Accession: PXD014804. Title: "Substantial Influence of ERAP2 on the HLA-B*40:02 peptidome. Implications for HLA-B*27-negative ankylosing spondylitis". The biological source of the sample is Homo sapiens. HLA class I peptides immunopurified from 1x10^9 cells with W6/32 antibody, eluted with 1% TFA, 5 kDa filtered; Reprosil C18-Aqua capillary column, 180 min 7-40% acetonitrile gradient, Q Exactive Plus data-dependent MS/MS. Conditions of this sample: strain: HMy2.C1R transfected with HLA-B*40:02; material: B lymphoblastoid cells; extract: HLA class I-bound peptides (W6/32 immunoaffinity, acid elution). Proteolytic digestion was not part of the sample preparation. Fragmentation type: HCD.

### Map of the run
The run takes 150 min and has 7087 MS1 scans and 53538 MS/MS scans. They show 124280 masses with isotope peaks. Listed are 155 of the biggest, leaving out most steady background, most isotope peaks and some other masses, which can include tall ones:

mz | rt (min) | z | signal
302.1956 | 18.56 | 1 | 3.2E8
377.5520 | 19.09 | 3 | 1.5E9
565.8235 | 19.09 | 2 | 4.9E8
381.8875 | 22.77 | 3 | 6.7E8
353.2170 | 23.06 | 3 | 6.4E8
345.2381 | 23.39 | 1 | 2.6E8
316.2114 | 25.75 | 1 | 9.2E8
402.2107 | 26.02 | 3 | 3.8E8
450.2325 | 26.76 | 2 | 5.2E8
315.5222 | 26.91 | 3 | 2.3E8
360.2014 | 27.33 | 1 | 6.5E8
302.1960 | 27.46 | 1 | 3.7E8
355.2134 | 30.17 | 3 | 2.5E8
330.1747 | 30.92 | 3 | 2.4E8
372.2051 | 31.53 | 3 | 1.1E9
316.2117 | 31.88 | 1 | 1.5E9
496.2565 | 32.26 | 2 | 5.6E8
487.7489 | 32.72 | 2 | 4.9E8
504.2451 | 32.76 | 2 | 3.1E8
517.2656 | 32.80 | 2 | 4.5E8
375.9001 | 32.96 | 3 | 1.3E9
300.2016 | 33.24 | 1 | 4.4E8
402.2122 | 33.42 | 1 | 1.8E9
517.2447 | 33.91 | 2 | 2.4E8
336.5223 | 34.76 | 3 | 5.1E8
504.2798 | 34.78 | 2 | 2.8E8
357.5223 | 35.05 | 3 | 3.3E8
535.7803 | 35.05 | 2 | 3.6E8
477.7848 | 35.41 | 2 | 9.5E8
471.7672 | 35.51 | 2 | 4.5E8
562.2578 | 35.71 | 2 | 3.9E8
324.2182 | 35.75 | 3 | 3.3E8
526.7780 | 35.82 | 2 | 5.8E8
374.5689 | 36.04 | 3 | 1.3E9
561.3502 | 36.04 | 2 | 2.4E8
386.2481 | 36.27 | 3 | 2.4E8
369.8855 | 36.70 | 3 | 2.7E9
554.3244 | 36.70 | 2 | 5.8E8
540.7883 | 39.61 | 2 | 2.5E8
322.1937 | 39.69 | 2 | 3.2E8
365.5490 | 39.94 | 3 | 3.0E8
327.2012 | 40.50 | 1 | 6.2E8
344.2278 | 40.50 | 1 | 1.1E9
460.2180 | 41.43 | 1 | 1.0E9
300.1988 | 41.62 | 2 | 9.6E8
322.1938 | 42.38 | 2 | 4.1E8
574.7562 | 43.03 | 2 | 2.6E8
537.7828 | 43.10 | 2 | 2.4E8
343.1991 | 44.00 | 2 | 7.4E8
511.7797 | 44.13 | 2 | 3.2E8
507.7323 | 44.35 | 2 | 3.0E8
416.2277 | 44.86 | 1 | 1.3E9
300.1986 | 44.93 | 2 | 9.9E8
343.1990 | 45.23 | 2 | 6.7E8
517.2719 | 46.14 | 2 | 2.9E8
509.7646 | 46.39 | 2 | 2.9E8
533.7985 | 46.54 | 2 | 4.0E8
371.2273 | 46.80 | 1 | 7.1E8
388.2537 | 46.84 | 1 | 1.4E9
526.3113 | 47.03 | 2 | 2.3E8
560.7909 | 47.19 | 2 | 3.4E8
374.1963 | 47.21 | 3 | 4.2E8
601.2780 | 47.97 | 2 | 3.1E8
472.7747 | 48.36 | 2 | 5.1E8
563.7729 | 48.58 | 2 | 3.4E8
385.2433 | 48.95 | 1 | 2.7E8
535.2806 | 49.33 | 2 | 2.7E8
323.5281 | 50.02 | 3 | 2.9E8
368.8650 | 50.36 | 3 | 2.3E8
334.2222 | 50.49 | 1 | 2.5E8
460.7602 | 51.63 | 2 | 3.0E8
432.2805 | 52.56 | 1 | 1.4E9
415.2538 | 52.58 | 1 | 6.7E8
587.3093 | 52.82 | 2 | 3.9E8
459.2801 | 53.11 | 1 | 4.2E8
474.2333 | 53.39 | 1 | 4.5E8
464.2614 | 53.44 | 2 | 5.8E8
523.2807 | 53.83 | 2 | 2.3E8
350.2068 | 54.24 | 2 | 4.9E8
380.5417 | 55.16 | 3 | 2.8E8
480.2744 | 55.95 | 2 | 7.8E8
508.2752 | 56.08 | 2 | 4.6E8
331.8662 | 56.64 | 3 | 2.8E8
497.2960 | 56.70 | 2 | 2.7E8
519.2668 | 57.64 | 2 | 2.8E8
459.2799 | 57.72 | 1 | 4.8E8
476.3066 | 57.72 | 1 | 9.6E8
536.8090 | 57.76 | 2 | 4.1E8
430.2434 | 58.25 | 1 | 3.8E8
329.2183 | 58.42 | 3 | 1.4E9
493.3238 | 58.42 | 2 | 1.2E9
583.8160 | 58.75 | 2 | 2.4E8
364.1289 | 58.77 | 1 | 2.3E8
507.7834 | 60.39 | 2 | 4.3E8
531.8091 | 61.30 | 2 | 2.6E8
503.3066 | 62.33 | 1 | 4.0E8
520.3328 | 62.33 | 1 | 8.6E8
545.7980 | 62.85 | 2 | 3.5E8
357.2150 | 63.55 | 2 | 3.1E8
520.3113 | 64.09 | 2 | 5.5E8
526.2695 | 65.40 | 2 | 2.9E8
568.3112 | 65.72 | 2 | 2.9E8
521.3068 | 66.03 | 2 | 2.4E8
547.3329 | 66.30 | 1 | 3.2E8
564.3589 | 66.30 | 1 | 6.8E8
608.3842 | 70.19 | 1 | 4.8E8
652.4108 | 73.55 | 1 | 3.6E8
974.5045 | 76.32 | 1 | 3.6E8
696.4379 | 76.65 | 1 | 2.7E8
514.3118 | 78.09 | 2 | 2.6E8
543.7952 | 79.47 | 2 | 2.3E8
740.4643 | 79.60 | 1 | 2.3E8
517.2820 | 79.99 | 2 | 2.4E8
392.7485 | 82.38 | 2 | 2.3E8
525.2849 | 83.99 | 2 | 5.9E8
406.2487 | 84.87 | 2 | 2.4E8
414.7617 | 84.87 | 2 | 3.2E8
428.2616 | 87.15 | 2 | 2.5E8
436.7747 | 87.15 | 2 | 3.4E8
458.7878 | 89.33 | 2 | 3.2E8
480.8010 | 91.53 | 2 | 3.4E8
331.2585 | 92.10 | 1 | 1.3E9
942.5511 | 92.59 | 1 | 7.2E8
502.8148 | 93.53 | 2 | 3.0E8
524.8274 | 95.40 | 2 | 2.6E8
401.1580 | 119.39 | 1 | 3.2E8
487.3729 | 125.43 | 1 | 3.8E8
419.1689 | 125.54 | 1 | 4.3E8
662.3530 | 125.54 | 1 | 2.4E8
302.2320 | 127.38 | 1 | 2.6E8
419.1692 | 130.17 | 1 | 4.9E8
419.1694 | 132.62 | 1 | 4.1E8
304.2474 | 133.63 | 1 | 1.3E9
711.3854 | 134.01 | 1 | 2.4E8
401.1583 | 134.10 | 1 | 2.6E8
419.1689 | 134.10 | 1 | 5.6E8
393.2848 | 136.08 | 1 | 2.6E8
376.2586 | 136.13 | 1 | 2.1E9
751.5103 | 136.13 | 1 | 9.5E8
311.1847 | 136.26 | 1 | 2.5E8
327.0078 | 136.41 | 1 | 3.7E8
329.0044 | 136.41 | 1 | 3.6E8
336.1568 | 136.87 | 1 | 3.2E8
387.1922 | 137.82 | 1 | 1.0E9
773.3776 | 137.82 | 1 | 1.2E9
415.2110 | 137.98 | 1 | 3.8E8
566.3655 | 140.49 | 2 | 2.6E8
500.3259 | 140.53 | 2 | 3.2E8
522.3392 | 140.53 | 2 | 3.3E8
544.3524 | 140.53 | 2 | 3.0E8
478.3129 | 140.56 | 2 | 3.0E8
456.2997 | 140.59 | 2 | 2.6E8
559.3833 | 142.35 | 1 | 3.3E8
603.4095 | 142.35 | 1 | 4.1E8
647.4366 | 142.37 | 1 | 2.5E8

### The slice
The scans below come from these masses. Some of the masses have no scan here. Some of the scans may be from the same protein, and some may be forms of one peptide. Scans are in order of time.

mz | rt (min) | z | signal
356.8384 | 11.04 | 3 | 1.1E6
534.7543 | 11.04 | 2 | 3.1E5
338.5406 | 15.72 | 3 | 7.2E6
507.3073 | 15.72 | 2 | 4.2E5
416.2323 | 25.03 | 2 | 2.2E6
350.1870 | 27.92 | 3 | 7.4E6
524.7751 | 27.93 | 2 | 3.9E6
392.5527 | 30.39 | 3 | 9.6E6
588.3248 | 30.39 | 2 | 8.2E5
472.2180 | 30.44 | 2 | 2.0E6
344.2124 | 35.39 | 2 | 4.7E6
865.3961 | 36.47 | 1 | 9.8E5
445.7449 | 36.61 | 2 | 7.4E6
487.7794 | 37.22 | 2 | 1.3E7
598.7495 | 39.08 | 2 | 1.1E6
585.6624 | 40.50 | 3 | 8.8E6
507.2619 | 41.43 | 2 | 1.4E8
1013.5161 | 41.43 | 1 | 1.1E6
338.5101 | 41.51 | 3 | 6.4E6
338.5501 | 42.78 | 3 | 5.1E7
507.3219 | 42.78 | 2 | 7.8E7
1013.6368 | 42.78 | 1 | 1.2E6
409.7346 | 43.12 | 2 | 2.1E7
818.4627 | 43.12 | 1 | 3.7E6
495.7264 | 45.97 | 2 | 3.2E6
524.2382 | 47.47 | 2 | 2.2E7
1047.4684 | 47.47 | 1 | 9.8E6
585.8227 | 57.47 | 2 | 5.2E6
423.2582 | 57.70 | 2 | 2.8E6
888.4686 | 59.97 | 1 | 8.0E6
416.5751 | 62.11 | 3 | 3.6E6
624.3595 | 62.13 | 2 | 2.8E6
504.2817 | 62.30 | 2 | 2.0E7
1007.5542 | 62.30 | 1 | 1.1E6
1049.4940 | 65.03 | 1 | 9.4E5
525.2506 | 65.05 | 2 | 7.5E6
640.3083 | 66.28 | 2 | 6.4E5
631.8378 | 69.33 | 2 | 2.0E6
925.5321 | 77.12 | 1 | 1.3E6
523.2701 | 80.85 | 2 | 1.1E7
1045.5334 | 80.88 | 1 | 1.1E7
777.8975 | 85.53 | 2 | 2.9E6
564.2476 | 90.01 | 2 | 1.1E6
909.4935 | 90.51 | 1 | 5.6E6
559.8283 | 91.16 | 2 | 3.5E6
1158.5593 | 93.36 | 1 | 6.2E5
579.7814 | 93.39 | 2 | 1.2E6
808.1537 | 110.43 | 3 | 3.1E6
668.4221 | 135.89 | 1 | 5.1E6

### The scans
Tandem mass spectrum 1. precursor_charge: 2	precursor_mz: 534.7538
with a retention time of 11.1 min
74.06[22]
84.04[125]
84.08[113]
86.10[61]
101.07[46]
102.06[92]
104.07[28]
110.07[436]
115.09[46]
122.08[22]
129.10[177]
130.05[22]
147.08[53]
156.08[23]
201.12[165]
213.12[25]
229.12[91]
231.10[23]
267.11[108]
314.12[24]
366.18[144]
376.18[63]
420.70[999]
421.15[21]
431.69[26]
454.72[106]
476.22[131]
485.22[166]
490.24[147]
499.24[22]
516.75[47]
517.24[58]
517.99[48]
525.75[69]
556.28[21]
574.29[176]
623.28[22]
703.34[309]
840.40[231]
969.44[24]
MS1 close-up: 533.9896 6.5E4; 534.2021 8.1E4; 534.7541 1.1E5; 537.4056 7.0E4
Sequences that fit:
- VEHEQREAA: strong, 90%
Ion assignments: 84.04: imm. E-H2O, 101.07: imm. Q, 102.06: imm. E, 110.07: imm. H, 201.12: a2+, 229.12: b2+, 267.11: int. EH, 366.18: b3+, 420.70: y7++, 454.72: b7++, 476.22: y8-H2O++, 485.22: y8++, 490.24: b8++, 525.75: precursor-H2O++, 574.29: y5+, 623.28: b5+, 703.34: y6+, 840.40: y7+, 969.44: y8+

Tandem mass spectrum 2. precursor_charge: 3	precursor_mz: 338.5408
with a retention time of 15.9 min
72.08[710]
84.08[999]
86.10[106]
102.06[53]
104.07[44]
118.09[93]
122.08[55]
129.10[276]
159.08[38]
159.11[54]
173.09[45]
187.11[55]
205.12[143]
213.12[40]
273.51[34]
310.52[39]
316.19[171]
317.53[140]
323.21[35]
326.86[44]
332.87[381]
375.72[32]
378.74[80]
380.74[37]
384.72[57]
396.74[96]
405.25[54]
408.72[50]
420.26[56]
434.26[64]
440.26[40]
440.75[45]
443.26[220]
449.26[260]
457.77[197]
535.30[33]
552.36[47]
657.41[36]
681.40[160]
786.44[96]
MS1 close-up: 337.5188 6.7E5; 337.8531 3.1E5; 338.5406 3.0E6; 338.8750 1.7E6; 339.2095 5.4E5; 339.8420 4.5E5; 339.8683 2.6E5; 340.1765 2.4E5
Sequences that fit:
- KEGRPIKSV: very strong, 99%
Ion assignments: 72.08: imm. V, 84.08: imm. K-NH3, 86.10: imm. L/I, 102.06: imm. E, 118.09: y1+, 187.11: y2-H2O+, 205.12: y2+, 316.19: y3-NH3+, 332.87: precursor-NH3+++, 378.74: y7++, 396.74: b7-NH3++, 405.25: b7++, 434.26: y8-H2O++, 440.26: b8-NH3++, 443.26: y8++, 681.40: b6+

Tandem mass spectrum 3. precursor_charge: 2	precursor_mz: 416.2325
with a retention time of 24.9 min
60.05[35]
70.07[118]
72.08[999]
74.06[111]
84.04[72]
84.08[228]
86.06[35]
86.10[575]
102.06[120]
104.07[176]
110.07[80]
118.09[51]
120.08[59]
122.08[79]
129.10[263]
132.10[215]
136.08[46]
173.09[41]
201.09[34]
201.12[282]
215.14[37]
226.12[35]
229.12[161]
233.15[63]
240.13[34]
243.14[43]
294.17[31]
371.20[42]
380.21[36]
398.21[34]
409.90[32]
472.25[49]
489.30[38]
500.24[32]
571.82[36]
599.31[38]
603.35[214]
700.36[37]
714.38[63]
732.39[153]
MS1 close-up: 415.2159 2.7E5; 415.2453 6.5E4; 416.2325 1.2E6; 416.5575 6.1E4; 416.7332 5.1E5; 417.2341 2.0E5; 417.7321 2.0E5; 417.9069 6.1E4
Sequences that fit:
- VENKGATL: very strong, 99%
Ion assignments: 72.08: imm. V, 74.06: imm. T, 84.04: imm. E-H2O, 84.08: imm. K-NH3, 86.10: imm. L/I, 102.06: imm. E, 132.10: y1+, 173.09: int. AT, 201.12: a2+, 215.14: y2-H2O+, 229.12: b2+, 233.15: y2+, 243.14: int. NK, 371.20: int. NKGA, 489.30: y5+, 599.31: b6+, 603.35: y6+, 700.36: b7+, 714.38: y7-H2O+, 732.39: y7+

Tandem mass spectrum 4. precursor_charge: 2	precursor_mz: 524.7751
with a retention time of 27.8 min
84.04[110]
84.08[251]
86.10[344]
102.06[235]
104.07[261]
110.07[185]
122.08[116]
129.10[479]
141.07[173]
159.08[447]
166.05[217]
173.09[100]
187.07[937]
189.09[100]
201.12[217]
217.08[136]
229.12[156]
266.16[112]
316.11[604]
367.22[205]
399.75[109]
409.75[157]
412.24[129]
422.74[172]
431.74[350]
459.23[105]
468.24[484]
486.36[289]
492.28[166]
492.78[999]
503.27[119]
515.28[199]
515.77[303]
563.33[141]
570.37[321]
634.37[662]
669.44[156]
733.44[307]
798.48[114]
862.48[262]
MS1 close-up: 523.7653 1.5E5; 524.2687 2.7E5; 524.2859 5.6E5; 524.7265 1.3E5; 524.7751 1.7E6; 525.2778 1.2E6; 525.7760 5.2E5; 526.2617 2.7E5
Sequences that fit:
- GEEVAM[Oxidation]RKL: very strong, 99%
Ion assignments: 84.04: imm. E-H2O, 84.08: imm. K-NH3, 86.10: imm. L/I, 102.06: imm. E, 159.08: a2+, 187.07: b2+, 201.12: int. EV-CO, 229.12: int. EV, 316.11: b3+, 367.22: y6++, 399.75: y7-CH4SO++, 422.74: y7-H2O++, 431.74: y7++, 459.23: b8++, 492.78: precursor-CH4SO++, 503.27: int. AM[Oxidation]RK, 515.77: precursor-H2O++, 563.33: y4+, 570.37: y5-CH4SO+, 634.37: y5+, 669.44: y6-CH4SO+, 733.44: y6+, 798.48: y7-CH4SO+, 862.48: y7+

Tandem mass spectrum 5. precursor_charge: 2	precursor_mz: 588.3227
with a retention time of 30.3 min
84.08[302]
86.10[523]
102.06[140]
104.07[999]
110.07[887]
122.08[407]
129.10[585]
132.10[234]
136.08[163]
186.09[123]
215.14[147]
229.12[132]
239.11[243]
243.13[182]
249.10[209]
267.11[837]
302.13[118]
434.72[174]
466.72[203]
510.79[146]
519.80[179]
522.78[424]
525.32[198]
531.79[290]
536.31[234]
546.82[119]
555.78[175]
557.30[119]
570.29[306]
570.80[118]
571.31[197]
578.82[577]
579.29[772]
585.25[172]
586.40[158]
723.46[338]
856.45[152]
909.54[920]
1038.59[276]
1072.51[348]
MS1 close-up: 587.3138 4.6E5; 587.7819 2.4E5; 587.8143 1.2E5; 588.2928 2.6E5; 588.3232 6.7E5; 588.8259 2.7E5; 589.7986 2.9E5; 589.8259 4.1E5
Sequences that fit:
- HEWHKRVAL: very strong, 99%
Ion assignments: 84.08: imm. K-NH3, 86.10: imm. L/I, 102.06: imm. E, 110.07: imm. H, 132.10: y1+, 239.11: a2+, 249.10: b2-H2O+, 267.11: b2+, 510.79: y8-H2O++, 519.80: y8++, 522.78: b8++, 586.40: y5+, 723.46: y6+, 909.54: y7+, 1038.59: y8+

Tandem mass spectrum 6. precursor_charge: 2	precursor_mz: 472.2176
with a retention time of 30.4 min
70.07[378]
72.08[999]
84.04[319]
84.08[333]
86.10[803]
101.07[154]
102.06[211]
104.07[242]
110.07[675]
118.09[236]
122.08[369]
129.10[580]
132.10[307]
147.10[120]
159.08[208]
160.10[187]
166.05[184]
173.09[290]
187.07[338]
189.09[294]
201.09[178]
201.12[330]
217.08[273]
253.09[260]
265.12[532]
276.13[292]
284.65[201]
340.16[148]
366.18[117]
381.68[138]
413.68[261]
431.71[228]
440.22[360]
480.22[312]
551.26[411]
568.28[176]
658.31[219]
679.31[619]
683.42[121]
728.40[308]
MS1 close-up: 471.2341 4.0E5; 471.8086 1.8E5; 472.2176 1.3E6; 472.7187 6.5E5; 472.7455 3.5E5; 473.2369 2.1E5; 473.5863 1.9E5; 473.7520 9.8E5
Sequences that fit:
- HDINAQM[Oxidation]V: strong, 95%
Ion assignments: 72.08: imm. V, 84.04: imm. Q-NH3, 86.10: imm. L/I, 101.07: imm. Q, 110.07: imm. H, 118.09: y1+, 201.12: y2-CH4SO+, 253.09: b2+, 265.12: y2+, 276.13: b5++, 340.16: b6++, 366.18: b3+, 413.68: b7++, 440.22: precursor-CH4SO++, 480.22: b4+, 551.26: b5+, 679.31: b6+

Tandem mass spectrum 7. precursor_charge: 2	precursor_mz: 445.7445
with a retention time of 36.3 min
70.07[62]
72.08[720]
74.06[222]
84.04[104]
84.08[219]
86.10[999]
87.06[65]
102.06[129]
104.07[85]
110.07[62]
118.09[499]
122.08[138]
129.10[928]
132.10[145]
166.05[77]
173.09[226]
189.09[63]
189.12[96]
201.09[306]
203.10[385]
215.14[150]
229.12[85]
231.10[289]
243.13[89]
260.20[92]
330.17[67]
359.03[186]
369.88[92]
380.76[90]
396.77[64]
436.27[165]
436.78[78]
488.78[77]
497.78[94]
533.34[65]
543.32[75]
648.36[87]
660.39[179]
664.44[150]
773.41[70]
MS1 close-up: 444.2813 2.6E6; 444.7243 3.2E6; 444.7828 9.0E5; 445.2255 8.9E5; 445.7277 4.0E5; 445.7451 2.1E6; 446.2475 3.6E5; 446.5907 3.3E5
Sequences that fit:
- TEAKITEV: strong, 90%
Ion assignments: 72.08: imm. V, 74.06: a1+, 84.04: imm. E-H2O, 84.08: imm. K-NH3, 86.10: imm. L/I, 102.06: imm. E, 118.09: y1+, 173.09: int. EA-CO, 201.09: int. EA, 203.10: a2+, 215.14: int. IT, 229.12: y2-H2O+, 231.10: b2+, 330.17: y3-H2O+, 543.32: b5+, 660.39: y6+, 773.41: b7+

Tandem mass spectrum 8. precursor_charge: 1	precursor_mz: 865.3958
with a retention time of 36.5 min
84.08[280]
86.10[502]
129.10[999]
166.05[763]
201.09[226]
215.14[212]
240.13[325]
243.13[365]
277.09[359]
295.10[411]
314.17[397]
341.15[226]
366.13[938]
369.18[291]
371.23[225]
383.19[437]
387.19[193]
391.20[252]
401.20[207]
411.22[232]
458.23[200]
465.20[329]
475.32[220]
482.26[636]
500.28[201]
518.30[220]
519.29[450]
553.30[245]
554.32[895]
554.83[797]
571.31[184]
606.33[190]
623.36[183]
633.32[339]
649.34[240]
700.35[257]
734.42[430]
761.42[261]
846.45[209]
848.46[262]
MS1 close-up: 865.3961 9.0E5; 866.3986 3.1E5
Sequences that fit:
- LEASVAEM[Oxidation]: very strong, 99%
Ion assignments: 86.10: imm. L/I, 166.05: y1+, 201.09: int. EA, 215.14: a2+, 243.13: b2+, 277.09: y2-H2O+, 295.10: y2+, 314.17: b3+, 366.13: y3+, 383.19: b4-H2O+, 401.20: b4+, 465.20: y4+, 482.26: b5-H2O+, 500.28: b5+, 553.30: b6-H2O+, 571.31: b6+, 700.35: b7+

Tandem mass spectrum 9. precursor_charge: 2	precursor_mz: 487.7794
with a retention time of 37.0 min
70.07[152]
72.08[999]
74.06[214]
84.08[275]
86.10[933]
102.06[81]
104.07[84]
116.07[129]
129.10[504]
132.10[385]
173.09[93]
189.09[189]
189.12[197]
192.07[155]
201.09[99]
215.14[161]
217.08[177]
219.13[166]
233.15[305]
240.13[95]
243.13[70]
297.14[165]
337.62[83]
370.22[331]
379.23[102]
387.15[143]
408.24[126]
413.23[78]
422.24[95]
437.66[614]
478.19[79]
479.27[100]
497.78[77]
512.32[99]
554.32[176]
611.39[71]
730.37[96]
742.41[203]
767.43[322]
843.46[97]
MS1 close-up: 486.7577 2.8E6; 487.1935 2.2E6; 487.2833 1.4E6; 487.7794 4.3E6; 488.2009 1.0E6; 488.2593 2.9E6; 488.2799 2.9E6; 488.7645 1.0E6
Sequences that fit:
- KEKGGELTL: strong, 90%
Ion assignments: 74.06: imm. T, 84.08: imm. K-NH3, 86.10: imm. L/I, 102.06: imm. E, 132.10: y1+, 215.14: y2-H2O+, 233.15: y2+, 240.13: b2-H2O+, 413.23: b8-H2O++, 422.24: b8++, 479.27: precursor-NH3++, 742.41: b7+, 843.46: b8+

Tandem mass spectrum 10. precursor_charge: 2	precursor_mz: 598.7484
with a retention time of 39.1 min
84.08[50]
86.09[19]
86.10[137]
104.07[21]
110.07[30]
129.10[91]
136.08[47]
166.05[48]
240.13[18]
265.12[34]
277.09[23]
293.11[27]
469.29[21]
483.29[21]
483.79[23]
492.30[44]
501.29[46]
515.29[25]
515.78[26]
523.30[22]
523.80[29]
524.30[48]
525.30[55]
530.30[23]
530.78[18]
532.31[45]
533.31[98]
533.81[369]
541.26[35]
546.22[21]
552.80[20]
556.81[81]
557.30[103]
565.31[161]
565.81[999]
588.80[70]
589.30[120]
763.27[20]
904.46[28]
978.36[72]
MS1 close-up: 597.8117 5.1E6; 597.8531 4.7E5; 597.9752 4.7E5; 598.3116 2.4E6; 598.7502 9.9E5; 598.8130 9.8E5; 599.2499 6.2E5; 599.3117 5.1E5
Sequences that fit:
- HEFM[Oxidation]SDTNLS: strong, 90%
Ion assignments: 86.10: imm. L/I, 110.07: imm. H, 546.22: b9++, 763.27: b6+, 978.36: b8+

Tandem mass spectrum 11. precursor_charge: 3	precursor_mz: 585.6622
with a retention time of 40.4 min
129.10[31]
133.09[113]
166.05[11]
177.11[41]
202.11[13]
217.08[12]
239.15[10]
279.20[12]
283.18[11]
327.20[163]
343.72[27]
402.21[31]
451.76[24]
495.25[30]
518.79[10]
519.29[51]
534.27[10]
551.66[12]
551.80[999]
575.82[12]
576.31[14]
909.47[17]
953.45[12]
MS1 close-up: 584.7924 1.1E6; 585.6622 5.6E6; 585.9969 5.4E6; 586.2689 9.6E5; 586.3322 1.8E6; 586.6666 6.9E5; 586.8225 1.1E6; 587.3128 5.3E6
Sequences that fit: not identified

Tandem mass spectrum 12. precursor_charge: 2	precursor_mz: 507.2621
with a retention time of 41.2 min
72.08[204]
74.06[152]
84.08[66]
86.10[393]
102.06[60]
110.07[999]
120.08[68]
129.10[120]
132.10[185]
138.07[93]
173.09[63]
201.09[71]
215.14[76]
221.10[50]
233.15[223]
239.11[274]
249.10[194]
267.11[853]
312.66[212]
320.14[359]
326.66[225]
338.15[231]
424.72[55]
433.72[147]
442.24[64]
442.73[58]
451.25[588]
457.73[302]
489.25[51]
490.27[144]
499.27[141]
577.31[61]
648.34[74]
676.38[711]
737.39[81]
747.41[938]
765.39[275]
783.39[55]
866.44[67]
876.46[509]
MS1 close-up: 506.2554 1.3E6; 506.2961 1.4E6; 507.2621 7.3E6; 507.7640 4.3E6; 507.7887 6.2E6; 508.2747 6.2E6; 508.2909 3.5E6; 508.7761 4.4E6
Sequences that fit:
- HEAPGTFRV: strong, 90%
Ion assignments: 72.08: imm. V, 74.06: imm. T, 102.06: imm. E, 110.07: imm. H, 120.08: imm. F, 173.09: int. EA-CO, 201.09: int. EA, 239.11: a2+, 249.10: b2-H2O+, 267.11: b2+, 320.14: b3-H2O+, 338.15: b3+, 676.38: y6+, 747.41: y7+, 876.46: y8+

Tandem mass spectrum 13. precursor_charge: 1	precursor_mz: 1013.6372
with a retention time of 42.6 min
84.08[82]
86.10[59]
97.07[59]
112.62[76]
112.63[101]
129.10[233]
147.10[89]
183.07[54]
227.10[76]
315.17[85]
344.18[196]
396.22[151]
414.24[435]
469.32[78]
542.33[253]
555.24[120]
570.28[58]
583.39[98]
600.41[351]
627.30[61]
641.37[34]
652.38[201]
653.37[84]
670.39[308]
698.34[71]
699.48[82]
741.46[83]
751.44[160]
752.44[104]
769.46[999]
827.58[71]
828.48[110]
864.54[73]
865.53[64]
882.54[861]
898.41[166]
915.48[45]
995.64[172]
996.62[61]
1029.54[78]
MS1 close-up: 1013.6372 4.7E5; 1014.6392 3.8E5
Sequences that fit:
- GEKVKQVLL: very strong, 99%
Ion assignments: 84.08: imm. K-NH3, 86.10: imm. L/I, 315.17: b3+, 396.22: b4-H2O+, 414.24: b4+, 469.32: int. KQVL, 542.33: b5+, 600.41: y5+, 652.38: b6-H2O+, 653.37: b6-NH3+, 670.39: b6+, 699.48: y6+, 741.46: a7+, 751.44: b7-H2O+, 752.44: b7-NH3+, 769.46: b7+, 827.58: y7+, 864.54: b8-H2O+, 865.53: b8-NH3+, 882.54: b8+, 995.64: precursor-H2O+, 996.62: precursor-NH3+

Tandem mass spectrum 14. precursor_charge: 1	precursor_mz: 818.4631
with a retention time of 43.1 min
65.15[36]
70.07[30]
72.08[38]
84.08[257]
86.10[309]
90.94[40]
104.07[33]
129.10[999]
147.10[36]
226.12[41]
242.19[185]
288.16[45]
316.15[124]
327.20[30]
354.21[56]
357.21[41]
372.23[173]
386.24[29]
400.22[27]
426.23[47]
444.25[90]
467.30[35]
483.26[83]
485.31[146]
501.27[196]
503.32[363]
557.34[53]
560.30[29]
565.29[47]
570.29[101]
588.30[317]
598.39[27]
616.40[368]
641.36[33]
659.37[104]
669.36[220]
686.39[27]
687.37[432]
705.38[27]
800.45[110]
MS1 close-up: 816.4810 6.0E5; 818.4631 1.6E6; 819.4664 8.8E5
Sequences that fit:
- SDIKGSVL: very strong, 99%
Ion assignments: 72.08: imm. V, 84.08: imm. K-NH3, 86.10: imm. L/I, 242.19: int. IK, 288.16: a3+, 316.15: b3+, 357.21: y4-H2O+, 372.23: int. KGSV, 386.24: int. IKGS, 426.23: b4-H2O+, 444.25: b4+, 483.26: b5-H2O+, 485.31: y5-H2O+, 501.27: b5+, 503.32: y5+, 560.30: a6+, 570.29: b6-H2O+, 588.30: b6+, 598.39: y6-H2O+, 616.40: y6+, 659.37: a7+, 669.36: b7-H2O+, 687.37: b7+, 800.45: precursor-H2O+

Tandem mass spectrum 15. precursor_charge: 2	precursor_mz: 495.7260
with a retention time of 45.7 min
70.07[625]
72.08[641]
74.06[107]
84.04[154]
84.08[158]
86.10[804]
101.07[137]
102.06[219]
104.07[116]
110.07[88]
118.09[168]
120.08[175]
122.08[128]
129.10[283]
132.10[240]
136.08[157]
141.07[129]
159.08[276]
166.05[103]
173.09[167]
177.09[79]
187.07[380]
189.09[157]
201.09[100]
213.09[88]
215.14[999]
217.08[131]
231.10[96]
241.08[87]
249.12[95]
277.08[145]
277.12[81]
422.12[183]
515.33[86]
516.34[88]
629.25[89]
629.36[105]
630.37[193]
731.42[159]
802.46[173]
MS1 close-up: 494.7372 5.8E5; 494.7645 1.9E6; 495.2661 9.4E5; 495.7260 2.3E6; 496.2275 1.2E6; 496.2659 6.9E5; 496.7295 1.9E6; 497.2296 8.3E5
Sequences that fit:
- EELQM[Oxidation]EPV: strong, 90%
Ion assignments: 70.07: imm. P, 72.08: imm. V, 84.04: imm. E-H2O, 86.10: imm. L/I, 101.07: imm. Q, 102.06: a1+, 118.09: y1+, 215.14: y2+, 231.10: a2+, 241.08: b2-H2O+, 277.08: int. M[Oxidation]E, 629.25: b5-H2O+

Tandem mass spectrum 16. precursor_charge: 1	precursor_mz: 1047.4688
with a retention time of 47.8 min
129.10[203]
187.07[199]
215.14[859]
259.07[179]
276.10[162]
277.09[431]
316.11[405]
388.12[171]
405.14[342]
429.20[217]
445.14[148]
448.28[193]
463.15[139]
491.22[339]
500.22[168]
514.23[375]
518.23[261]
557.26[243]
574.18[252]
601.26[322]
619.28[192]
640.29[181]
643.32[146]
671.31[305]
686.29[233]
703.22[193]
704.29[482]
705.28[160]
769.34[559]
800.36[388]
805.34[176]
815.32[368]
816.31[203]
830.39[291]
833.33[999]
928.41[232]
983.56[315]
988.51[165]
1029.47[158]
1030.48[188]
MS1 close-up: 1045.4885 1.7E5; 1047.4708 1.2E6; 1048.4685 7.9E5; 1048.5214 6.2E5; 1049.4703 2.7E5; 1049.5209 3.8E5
Sequences that fit:
- GEELQM[Oxidation]EPV: very strong, 99%
Ion assignments: 187.07: b2+, 215.14: y2+, 259.07: int. M[Oxidation]E-H2O, 276.10: int. QM[Oxidation], 277.09: int. M[Oxidation]E, 316.11: b3+, 405.14: int. QM[Oxidation]E, 429.20: b4+, 491.22: y4+, 518.23: int. ELQM[Oxidation], 557.26: b5+, 619.28: y5+, 640.29: b6-CH4SO+, 686.29: b6-H2O+, 704.29: b6+, 769.34: b7-CH4SO+, 805.34: a7+, 815.32: b7-H2O+, 816.31: b7-NH3+, 833.33: b7+

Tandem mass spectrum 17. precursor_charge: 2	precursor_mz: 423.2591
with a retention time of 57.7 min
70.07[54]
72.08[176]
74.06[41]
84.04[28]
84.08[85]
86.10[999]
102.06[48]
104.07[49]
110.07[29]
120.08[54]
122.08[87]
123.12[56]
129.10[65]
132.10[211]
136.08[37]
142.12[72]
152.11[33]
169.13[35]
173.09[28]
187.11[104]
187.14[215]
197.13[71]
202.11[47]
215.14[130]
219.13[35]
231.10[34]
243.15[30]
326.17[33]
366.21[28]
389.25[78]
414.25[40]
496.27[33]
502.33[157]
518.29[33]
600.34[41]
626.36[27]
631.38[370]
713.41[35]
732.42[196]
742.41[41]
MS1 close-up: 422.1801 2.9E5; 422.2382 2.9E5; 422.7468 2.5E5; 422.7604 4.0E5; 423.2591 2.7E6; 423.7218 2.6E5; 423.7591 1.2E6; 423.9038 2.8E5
Sequences that fit: no confident match

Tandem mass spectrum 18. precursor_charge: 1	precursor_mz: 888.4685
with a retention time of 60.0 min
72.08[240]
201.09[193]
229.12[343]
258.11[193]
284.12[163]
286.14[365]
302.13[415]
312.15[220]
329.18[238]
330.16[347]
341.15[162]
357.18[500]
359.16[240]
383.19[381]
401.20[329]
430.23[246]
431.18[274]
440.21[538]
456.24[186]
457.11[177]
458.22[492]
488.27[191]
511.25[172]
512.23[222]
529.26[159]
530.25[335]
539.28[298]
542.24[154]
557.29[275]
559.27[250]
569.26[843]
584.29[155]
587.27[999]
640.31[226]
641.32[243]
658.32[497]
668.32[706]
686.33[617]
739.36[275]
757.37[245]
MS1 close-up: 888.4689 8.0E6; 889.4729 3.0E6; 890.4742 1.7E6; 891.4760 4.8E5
Sequences that fit:
- VETAEGVAL: very strong, 99%
Ion assignments: 72.08: imm. V, 201.09: int. AE, 229.12: b2+, 258.11: int. AEG, 284.12: int. ETA-H2O, 286.14: int. EGV, 302.13: int. ETA, 330.16: b3+, 357.18: int. AEGV, 359.16: int. TAEG, 383.19: b4-H2O+, 401.20: b4+, 431.18: int. ETAE, 488.27: y5+, 512.23: b5-H2O+, 530.25: b5+, 559.27: a6+, 569.26: b6-H2O+, 587.27: b6+, 668.32: b7-H2O+, 686.33: b7+, 739.36: b8-H2O+, 757.37: b8+

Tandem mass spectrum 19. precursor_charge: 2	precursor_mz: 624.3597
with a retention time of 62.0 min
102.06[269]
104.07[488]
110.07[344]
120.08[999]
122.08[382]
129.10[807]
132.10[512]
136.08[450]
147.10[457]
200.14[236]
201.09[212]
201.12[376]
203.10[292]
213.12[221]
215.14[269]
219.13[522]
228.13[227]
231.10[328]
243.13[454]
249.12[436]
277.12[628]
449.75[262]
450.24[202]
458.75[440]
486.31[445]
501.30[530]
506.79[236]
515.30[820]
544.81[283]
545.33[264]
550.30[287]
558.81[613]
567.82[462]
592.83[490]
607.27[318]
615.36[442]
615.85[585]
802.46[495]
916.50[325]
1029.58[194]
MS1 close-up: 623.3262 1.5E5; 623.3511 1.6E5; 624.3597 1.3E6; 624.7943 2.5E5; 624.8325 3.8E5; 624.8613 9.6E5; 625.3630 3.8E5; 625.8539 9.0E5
Sequences that fit:
- FEIRQKNLSL: strong, 95%
Ion assignments: 102.06: imm. E, 120.08: imm. F, 132.10: y1+, 200.14: int. NL-CO, 201.12: y2-H2O+, 215.14: int. EI-CO, 219.13: y2+, 228.13: int. NL, 243.13: int. EI, 249.12: a2+, 277.12: b2+, 449.75: b7-H2O++, 450.24: b7-NH3++, 458.75: b7++, 486.31: y8++, 506.79: b8-NH3++, 515.30: b8++, 550.30: b9-NH3++, 558.81: b9++, 615.36: precursor-H2O++, 615.85: precursor-NH3++, 802.46: b6+, 916.50: b7+, 1029.58: b8+

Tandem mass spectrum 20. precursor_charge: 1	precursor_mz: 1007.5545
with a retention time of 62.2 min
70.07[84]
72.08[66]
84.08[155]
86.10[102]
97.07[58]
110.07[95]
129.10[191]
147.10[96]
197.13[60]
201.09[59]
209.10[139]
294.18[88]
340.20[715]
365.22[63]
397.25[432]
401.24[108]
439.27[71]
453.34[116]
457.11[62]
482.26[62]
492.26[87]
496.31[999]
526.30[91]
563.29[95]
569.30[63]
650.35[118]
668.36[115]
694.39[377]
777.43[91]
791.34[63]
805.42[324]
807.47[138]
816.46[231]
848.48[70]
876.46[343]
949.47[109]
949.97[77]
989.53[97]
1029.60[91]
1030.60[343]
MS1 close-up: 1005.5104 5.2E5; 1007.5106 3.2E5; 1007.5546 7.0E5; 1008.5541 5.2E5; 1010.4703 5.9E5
Sequences that fit:
- AELPASVHAL: very strong, 99%
Ion assignments: 70.07: imm. P, 72.08: imm. V, 86.10: imm. L/I, 110.07: imm. H, 201.09: b2+, 209.10: int. HA, 340.20: y3+, 439.27: y4+, 482.26: b5+, 492.26: int. PASVH, 526.30: y5+, 563.29: int. PASVHA, 569.30: b6+, 650.35: b7-H2O+, 668.36: b7+, 694.39: y7+, 777.43: a8+, 805.42: b8+, 807.47: y8+, 876.46: b9+, 989.53: precursor-H2O+

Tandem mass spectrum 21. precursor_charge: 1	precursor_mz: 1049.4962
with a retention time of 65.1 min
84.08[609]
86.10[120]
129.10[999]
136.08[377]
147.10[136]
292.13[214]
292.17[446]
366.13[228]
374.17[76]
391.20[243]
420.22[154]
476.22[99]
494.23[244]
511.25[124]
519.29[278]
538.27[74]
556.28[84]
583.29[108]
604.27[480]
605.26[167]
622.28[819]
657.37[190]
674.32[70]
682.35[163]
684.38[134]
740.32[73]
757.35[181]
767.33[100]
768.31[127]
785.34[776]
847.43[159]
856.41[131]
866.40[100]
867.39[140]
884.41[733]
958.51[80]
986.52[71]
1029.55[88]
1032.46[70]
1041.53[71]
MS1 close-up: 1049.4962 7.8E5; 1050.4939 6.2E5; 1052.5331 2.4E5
Sequences that fit:
- SDYKQYVF: very strong, 99%
Ion assignments: 84.08: imm. K-NH3, 136.08: imm. Y, 292.13: int. QY, 292.17: int. YK, 366.13: b3+, 391.20: int. QYV, 420.22: int. YKQ, 476.22: b4-H2O+, 494.23: b4+, 519.29: int. KQYV, 538.27: y4-H2O+, 556.28: y4+, 583.29: int. YKQY, 604.27: b5-H2O+, 605.26: b5-NH3+, 622.28: b5+, 684.38: y5+, 757.35: a6+, 767.33: b6-H2O+, 768.31: b6-NH3+, 785.34: b6+, 847.43: y6+, 866.40: b7-H2O+, 867.39: b7-NH3+, 884.41: b7+, 1032.46: precursor-NH3+

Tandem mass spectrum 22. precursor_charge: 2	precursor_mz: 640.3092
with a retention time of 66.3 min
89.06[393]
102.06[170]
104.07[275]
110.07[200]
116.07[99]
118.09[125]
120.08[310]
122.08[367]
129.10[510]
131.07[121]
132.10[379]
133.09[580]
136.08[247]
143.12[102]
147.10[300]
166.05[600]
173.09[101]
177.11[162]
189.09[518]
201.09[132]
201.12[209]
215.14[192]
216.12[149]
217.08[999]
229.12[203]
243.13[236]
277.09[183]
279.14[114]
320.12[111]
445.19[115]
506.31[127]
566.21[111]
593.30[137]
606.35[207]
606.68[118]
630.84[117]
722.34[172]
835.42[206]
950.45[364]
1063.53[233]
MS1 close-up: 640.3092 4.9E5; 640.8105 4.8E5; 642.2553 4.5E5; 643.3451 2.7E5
Sequences that fit:
- SELDLEKGLEM[Oxidation]: very strong, 99%
Ion assignments: 102.06: imm. E, 166.05: y1+, 189.09: a2+, 217.08: b2+, 277.09: y2-H2O+, 445.19: b4+, 593.30: y5+, 722.34: y6+, 835.42: y7+, 950.45: y8+, 1063.53: y9+

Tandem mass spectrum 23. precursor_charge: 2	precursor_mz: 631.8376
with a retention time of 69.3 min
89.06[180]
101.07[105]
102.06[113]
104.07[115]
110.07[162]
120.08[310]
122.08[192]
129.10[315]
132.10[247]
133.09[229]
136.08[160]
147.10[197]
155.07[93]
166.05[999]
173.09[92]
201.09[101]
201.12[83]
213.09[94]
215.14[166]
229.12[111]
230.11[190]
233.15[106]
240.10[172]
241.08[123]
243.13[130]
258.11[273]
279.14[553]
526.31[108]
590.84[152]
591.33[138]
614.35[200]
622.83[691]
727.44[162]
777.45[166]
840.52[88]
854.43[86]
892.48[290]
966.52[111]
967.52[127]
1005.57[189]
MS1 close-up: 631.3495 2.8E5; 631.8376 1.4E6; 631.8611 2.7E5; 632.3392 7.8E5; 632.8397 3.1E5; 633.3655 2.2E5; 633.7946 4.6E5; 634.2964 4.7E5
Sequences that fit:
- QEIDGKSLLLM[Oxidation]: very strong, 99%
Ion assignments: 101.07: a1+, 102.06: imm. E, 166.05: y1+, 201.12: int. SL, 215.14: y2-CH4SO+, 229.12: int. ID, 230.11: a2+, 240.10: b2-H2O+, 241.08: b2-NH3+, 243.13: int. EI, 258.11: b2+, 279.14: y2+, 622.83: precursor-H2O++, 777.45: y7+, 854.43: b8-NH3+, 892.48: y8+, 966.52: b9-H2O+, 967.52: b9-NH3+, 1005.57: y9+

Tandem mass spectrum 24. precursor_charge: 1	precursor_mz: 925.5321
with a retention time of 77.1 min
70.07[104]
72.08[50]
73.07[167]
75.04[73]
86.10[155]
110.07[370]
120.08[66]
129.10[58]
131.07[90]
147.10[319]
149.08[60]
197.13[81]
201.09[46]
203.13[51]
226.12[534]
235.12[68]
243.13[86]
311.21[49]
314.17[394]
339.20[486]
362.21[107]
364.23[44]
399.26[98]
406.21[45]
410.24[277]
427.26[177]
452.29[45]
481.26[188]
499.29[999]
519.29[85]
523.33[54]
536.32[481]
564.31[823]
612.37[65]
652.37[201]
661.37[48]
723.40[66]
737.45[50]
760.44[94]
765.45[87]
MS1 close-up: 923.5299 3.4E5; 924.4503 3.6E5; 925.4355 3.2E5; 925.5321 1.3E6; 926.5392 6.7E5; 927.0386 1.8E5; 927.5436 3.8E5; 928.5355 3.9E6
Sequences that fit:
- LEALPQIAA: very strong, 99%
Ion assignments: 70.07: imm. P, 86.10: imm. L/I, 243.13: b2+, 314.17: b3+, 339.20: int. LPQ, 399.26: a4+, 410.24: int. ALPQ, 427.26: b4+, 452.29: int. LPQI, 499.29: y5+, 612.37: y6+, 652.37: b6+, 737.45: a7+, 765.45: b7+

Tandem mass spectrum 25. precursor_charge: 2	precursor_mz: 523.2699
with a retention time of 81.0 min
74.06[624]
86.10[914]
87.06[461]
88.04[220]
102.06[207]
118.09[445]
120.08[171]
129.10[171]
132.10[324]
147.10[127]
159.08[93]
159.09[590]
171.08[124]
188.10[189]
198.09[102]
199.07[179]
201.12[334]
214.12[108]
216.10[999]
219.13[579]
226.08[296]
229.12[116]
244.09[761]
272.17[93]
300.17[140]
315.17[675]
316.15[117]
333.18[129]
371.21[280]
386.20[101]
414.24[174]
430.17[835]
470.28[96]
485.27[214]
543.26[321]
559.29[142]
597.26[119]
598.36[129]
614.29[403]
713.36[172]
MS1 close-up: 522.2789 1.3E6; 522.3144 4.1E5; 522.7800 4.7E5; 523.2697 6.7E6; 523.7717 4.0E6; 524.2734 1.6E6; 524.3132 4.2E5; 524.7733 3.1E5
Sequences that fit:
- NEWIAVNTV: very strong, 99%
Ion assignments: 74.06: imm. T, 86.10: imm. L/I, 87.06: a1+, 102.06: imm. E, 118.09: y1+, 159.09: imm. W, 201.12: y2-H2O+, 214.12: int. VN, 216.10: a2+, 219.13: y2+, 226.08: b2-H2O+, 244.09: b2+, 315.17: y3-H2O+, 316.15: y3-NH3+, 333.18: y3+, 371.21: int. WIA, 386.20: int. AVNT, 414.24: y4-H2O+, 430.17: b3+, 470.28: int. WIAV, 485.27: y5-H2O+, 543.26: b4+, 597.26: b5-NH3+, 598.36: y6-H2O+, 614.29: b5+, 713.36: b6+

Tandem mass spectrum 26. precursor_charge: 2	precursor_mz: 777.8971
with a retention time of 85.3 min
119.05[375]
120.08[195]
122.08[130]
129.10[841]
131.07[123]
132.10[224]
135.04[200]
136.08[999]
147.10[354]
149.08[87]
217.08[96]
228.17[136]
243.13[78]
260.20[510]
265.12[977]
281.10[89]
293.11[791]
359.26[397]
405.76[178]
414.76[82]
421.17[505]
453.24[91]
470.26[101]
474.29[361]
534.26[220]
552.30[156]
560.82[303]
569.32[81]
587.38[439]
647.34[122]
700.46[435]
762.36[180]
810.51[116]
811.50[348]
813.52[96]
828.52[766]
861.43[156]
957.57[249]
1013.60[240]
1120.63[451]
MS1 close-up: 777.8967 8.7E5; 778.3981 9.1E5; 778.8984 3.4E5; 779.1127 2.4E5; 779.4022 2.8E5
Sequences that fit: unassigned

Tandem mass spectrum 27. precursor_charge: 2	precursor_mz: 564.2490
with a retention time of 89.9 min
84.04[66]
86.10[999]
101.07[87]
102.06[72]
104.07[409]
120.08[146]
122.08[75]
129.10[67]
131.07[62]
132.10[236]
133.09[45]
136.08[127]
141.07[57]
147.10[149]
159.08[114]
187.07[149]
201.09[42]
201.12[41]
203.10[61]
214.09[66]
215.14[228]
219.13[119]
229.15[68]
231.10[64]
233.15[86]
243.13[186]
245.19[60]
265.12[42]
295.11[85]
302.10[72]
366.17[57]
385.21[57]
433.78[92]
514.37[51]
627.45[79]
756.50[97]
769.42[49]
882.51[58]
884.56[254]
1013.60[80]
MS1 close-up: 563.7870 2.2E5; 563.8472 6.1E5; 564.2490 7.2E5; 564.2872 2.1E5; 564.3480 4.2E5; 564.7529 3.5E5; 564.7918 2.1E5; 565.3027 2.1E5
Sequences that fit:
- GEDAELFM[Oxidation]SL: very strong, 99%
Ion assignments: 84.04: imm. E-H2O, 86.10: imm. L/I, 102.06: imm. E, 120.08: imm. F, 132.10: y1+, 159.08: a2+, 187.07: b2+, 201.12: y2-H2O+, 219.13: y2+, 302.10: b3+, 366.17: y3+
Further peaks fit a co-eluting peptide: IEQEIRILL/2 at m/z 563.85, with 243.13: b2+, 245.19: y2+, 514.37: y4+, 627.45: y5+, 756.50: y6+, 769.42: b6+, 882.51: b7+, 884.56: y7+, 1013.60: y8+

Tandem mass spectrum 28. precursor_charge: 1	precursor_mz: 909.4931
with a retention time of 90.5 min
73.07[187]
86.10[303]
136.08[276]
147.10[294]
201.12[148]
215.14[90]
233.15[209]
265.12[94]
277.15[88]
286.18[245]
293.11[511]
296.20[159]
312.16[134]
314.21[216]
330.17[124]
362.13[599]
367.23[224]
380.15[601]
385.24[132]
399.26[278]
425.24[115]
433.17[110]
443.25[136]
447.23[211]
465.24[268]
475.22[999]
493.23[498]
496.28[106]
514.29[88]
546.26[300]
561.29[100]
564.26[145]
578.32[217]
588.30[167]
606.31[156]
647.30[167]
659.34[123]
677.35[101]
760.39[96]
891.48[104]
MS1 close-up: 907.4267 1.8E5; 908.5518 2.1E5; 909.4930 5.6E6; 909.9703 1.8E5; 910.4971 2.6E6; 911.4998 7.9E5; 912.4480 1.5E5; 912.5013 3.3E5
Sequences that fit:
- YESIIATL: very strong, 99%
Ion assignments: 86.10: imm. L/I, 136.08: imm. Y, 201.12: int. SI, 215.14: y2-H2O+, 233.15: y2+, 265.12: a2+, 286.18: y3-H2O+, 293.11: b2+, 296.20: int. SII-H2O, 312.16: int. ESI-H2O, 314.21: int. SII, 330.17: int. ESI, 380.15: b3+, 385.24: int. SIIA, 399.26: y4-H2O+, 443.25: int. ESII, 475.22: b4-H2O+, 493.23: b4+, 578.32: a5+, 588.30: b5-H2O+, 606.31: b5+, 659.34: b6-H2O+, 677.35: b6+, 760.39: b7-H2O+, 891.48: precursor-H2O+

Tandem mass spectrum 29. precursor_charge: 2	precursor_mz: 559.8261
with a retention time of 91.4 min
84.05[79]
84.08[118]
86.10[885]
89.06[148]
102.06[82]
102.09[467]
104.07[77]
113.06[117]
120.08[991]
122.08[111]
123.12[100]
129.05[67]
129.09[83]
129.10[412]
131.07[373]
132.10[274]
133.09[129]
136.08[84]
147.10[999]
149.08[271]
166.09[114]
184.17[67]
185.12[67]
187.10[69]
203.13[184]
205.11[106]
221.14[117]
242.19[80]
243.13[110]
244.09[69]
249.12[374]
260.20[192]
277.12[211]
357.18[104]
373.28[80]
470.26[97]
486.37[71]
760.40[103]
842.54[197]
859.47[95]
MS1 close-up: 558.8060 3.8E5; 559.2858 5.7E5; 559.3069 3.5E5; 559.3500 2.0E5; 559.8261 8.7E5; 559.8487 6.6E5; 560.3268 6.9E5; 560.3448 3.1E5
Sequences that fit:
- FENEIILKL: very strong, 99%
Ion assignments: 84.05: imm. E-H2O, 84.08: imm. K-NH3, 86.10: imm. L/I, 102.06: imm. E, 120.08: imm. F, 132.10: y1+, 242.19: y2-H2O+, 243.13: int. EI, 244.09: int. EN, 249.12: a2+, 260.20: y2+, 277.12: b2+, 357.18: int. NEI, 373.28: y3+, 470.26: int. NEII, 486.37: y4+, 842.54: y7+, 859.47: b7+

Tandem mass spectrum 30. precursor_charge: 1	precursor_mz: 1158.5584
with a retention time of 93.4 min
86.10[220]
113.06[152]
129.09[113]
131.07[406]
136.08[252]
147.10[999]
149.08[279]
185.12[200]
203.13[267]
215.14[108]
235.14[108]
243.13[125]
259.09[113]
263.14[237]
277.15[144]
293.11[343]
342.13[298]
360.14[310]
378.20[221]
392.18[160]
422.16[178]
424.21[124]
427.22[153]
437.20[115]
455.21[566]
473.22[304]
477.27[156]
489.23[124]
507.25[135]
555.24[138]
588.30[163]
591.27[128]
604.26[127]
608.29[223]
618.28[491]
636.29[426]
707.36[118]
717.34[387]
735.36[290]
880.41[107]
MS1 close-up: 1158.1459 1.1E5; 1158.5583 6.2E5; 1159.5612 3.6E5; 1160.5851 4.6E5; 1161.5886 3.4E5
Sequences that fit:
- EETLYVYEL: very strong, 99%
Ion assignments: 86.10: imm. L/I, 136.08: imm. Y, 243.13: y2-H2O+, 259.09: b2+, 360.14: b3+, 378.20: int. TLY, 392.18: int. VYE, 424.21: y3+, 455.21: b4-H2O+, 473.22: b4+, 477.27: int. TLYV, 507.25: int. ETLY, 555.24: int. YVYE, 608.29: a5+, 618.28: b5-H2O+, 636.29: b5+, 707.36: a6+, 717.34: b6-H2O+, 735.36: b6+, 880.41: b7-H2O+

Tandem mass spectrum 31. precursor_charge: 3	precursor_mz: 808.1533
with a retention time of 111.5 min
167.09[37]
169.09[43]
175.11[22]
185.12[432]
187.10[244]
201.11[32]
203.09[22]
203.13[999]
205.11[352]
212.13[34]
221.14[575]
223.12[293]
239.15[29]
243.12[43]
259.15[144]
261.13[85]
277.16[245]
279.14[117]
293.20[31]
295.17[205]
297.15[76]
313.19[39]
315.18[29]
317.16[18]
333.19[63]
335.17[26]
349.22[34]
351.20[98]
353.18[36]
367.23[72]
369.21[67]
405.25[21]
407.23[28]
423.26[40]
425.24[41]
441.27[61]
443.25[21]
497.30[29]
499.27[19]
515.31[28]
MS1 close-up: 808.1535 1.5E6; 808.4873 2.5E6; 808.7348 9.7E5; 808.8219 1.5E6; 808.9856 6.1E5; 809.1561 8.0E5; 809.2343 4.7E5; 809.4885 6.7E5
Sequences that fit: none found

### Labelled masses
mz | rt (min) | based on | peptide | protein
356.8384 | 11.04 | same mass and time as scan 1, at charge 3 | VEHEQREAA | IRF2BP2
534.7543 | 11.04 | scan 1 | VEHEQREAA | IRF2BP2
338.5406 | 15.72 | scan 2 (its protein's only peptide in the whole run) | KEGRPIKSV | BLM (rests on one peptide)
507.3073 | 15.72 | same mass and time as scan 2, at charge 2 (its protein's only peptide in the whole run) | KEGRPIKSV | BLM (rests on one peptide)
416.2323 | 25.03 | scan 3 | VENKGATL | DOCK2
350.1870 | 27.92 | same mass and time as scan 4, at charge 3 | GEEVAM[Oxidation]RKL | LMNA
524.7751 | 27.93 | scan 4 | GEEVAM[Oxidation]RKL | LMNA
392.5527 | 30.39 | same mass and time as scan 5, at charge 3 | HEWHKRVAL | XAB2
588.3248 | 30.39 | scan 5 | HEWHKRVAL | XAB2
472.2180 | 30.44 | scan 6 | HDINAQM[Oxidation]V | AP2B1
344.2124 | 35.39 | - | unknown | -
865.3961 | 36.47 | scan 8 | LEASVAEM[Oxidation] | DSN1
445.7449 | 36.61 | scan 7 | TEAKITEV | DSN1
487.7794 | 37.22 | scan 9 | KEKGGELTL | DTX3L
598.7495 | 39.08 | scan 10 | HEFM[Oxidation]SDTNLS | DOCK2
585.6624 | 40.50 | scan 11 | unknown | -
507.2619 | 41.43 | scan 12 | HEAPGTFRV | DTX3L
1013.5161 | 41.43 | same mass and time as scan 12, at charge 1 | HEAPGTFRV | DTX3L
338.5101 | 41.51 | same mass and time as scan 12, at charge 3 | HEAPGTFRV | DTX3L
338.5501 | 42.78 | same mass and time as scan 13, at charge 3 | GEKVKQVLL | FLOT2
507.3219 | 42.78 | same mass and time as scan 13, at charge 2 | GEKVKQVLL | FLOT2
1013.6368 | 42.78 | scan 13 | GEKVKQVLL | FLOT2
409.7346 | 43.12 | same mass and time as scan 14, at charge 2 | SDIKGSVL | LRPAP1
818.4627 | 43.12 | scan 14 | SDIKGSVL | LRPAP1
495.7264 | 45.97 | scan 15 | EELQM[Oxidation]EPV | RABAC1
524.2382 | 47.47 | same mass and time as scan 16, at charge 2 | GEELQM[Oxidation]EPV | RABAC1
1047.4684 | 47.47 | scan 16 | GEELQM[Oxidation]EPV | RABAC1
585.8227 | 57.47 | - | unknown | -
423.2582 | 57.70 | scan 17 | unknown | -
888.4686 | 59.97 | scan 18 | VETAEGVAL | FLOT2
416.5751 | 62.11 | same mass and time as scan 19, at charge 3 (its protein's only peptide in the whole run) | FEIRQKNLSL | CRNKL1 (rests on one peptide)
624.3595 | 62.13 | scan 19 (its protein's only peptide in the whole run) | FEIRQKNLSL | CRNKL1 (rests on one peptide)
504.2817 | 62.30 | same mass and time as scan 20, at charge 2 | AELPASVHAL | FLOT2
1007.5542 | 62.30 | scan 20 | AELPASVHAL | FLOT2
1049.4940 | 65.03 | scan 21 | SDYKQYVF | FLOT2
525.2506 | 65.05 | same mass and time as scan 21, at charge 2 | SDYKQYVF | FLOT2
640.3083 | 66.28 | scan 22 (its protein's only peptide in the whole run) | SELDLEKGLEM[Oxidation] | BCR (rests on one peptide)
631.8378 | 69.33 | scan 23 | QEIDGKSLLLM[Oxidation] | SAMD1 (or a close relative)
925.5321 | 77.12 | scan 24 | LEALPQIAA | FLOT2
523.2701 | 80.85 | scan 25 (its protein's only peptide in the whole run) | NEWIAVNTV | MOB1A (rests on one peptide)
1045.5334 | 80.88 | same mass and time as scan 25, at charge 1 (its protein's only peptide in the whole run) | NEWIAVNTV | MOB1A (rests on one peptide)
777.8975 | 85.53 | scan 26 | unknown | -
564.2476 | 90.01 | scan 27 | GEDAELFM[Oxidation]SL | DOCK2
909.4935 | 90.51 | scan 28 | YESIIATL | AP2B1
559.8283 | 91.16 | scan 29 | FENEIILKL | DOCK2
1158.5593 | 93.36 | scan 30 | EETLYVYEL | GNPAT
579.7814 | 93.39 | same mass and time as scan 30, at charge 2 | EETLYVYEL | GNPAT
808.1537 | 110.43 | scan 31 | unknown | -
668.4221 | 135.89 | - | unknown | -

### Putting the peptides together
- Scans 3, 10, 27 and 29: 4 peptides of Dedicator of cytokinesis protein 2 (DOCK2, Q92608). These scans cover residues 235-244, 575-582, 1128-1136 and 1727-1736 of its 1830 residues.
- Scans 6 and 28: 2 peptides of AP-2 complex subunit beta (AP2B1, P63010). These scans cover residues 149-156 and 425-432 of its 937 residues.
- Scans 7 and 8: 2 peptides of Kinetochore-associated protein DSN1 homolog (DSN1, Q9H410). These scans cover residues 204-211 and 245-252 of its 356 residues.
- Scans 9 and 12: 2 peptides of E3 ubiquitin-protein ligase DTX3L (DTX3L, Q8TDB6). These scans cover residues 48-56 and 335-343 of its 740 residues.
- Scans 13, 18, 20, 21 and 24: 5 peptides of Flotillin-2 (FLOT2, Q14254). These scans cover residues 22-29, 59-67, 303-311, 361-369 and 400-409 of its 428 residues.
- Scans 15 and 16: 2 peptides of Prenylated Rab acceptor protein 1 (RABAC1, Q9UI14). These scans cover residues 177-185 of its 185 residues.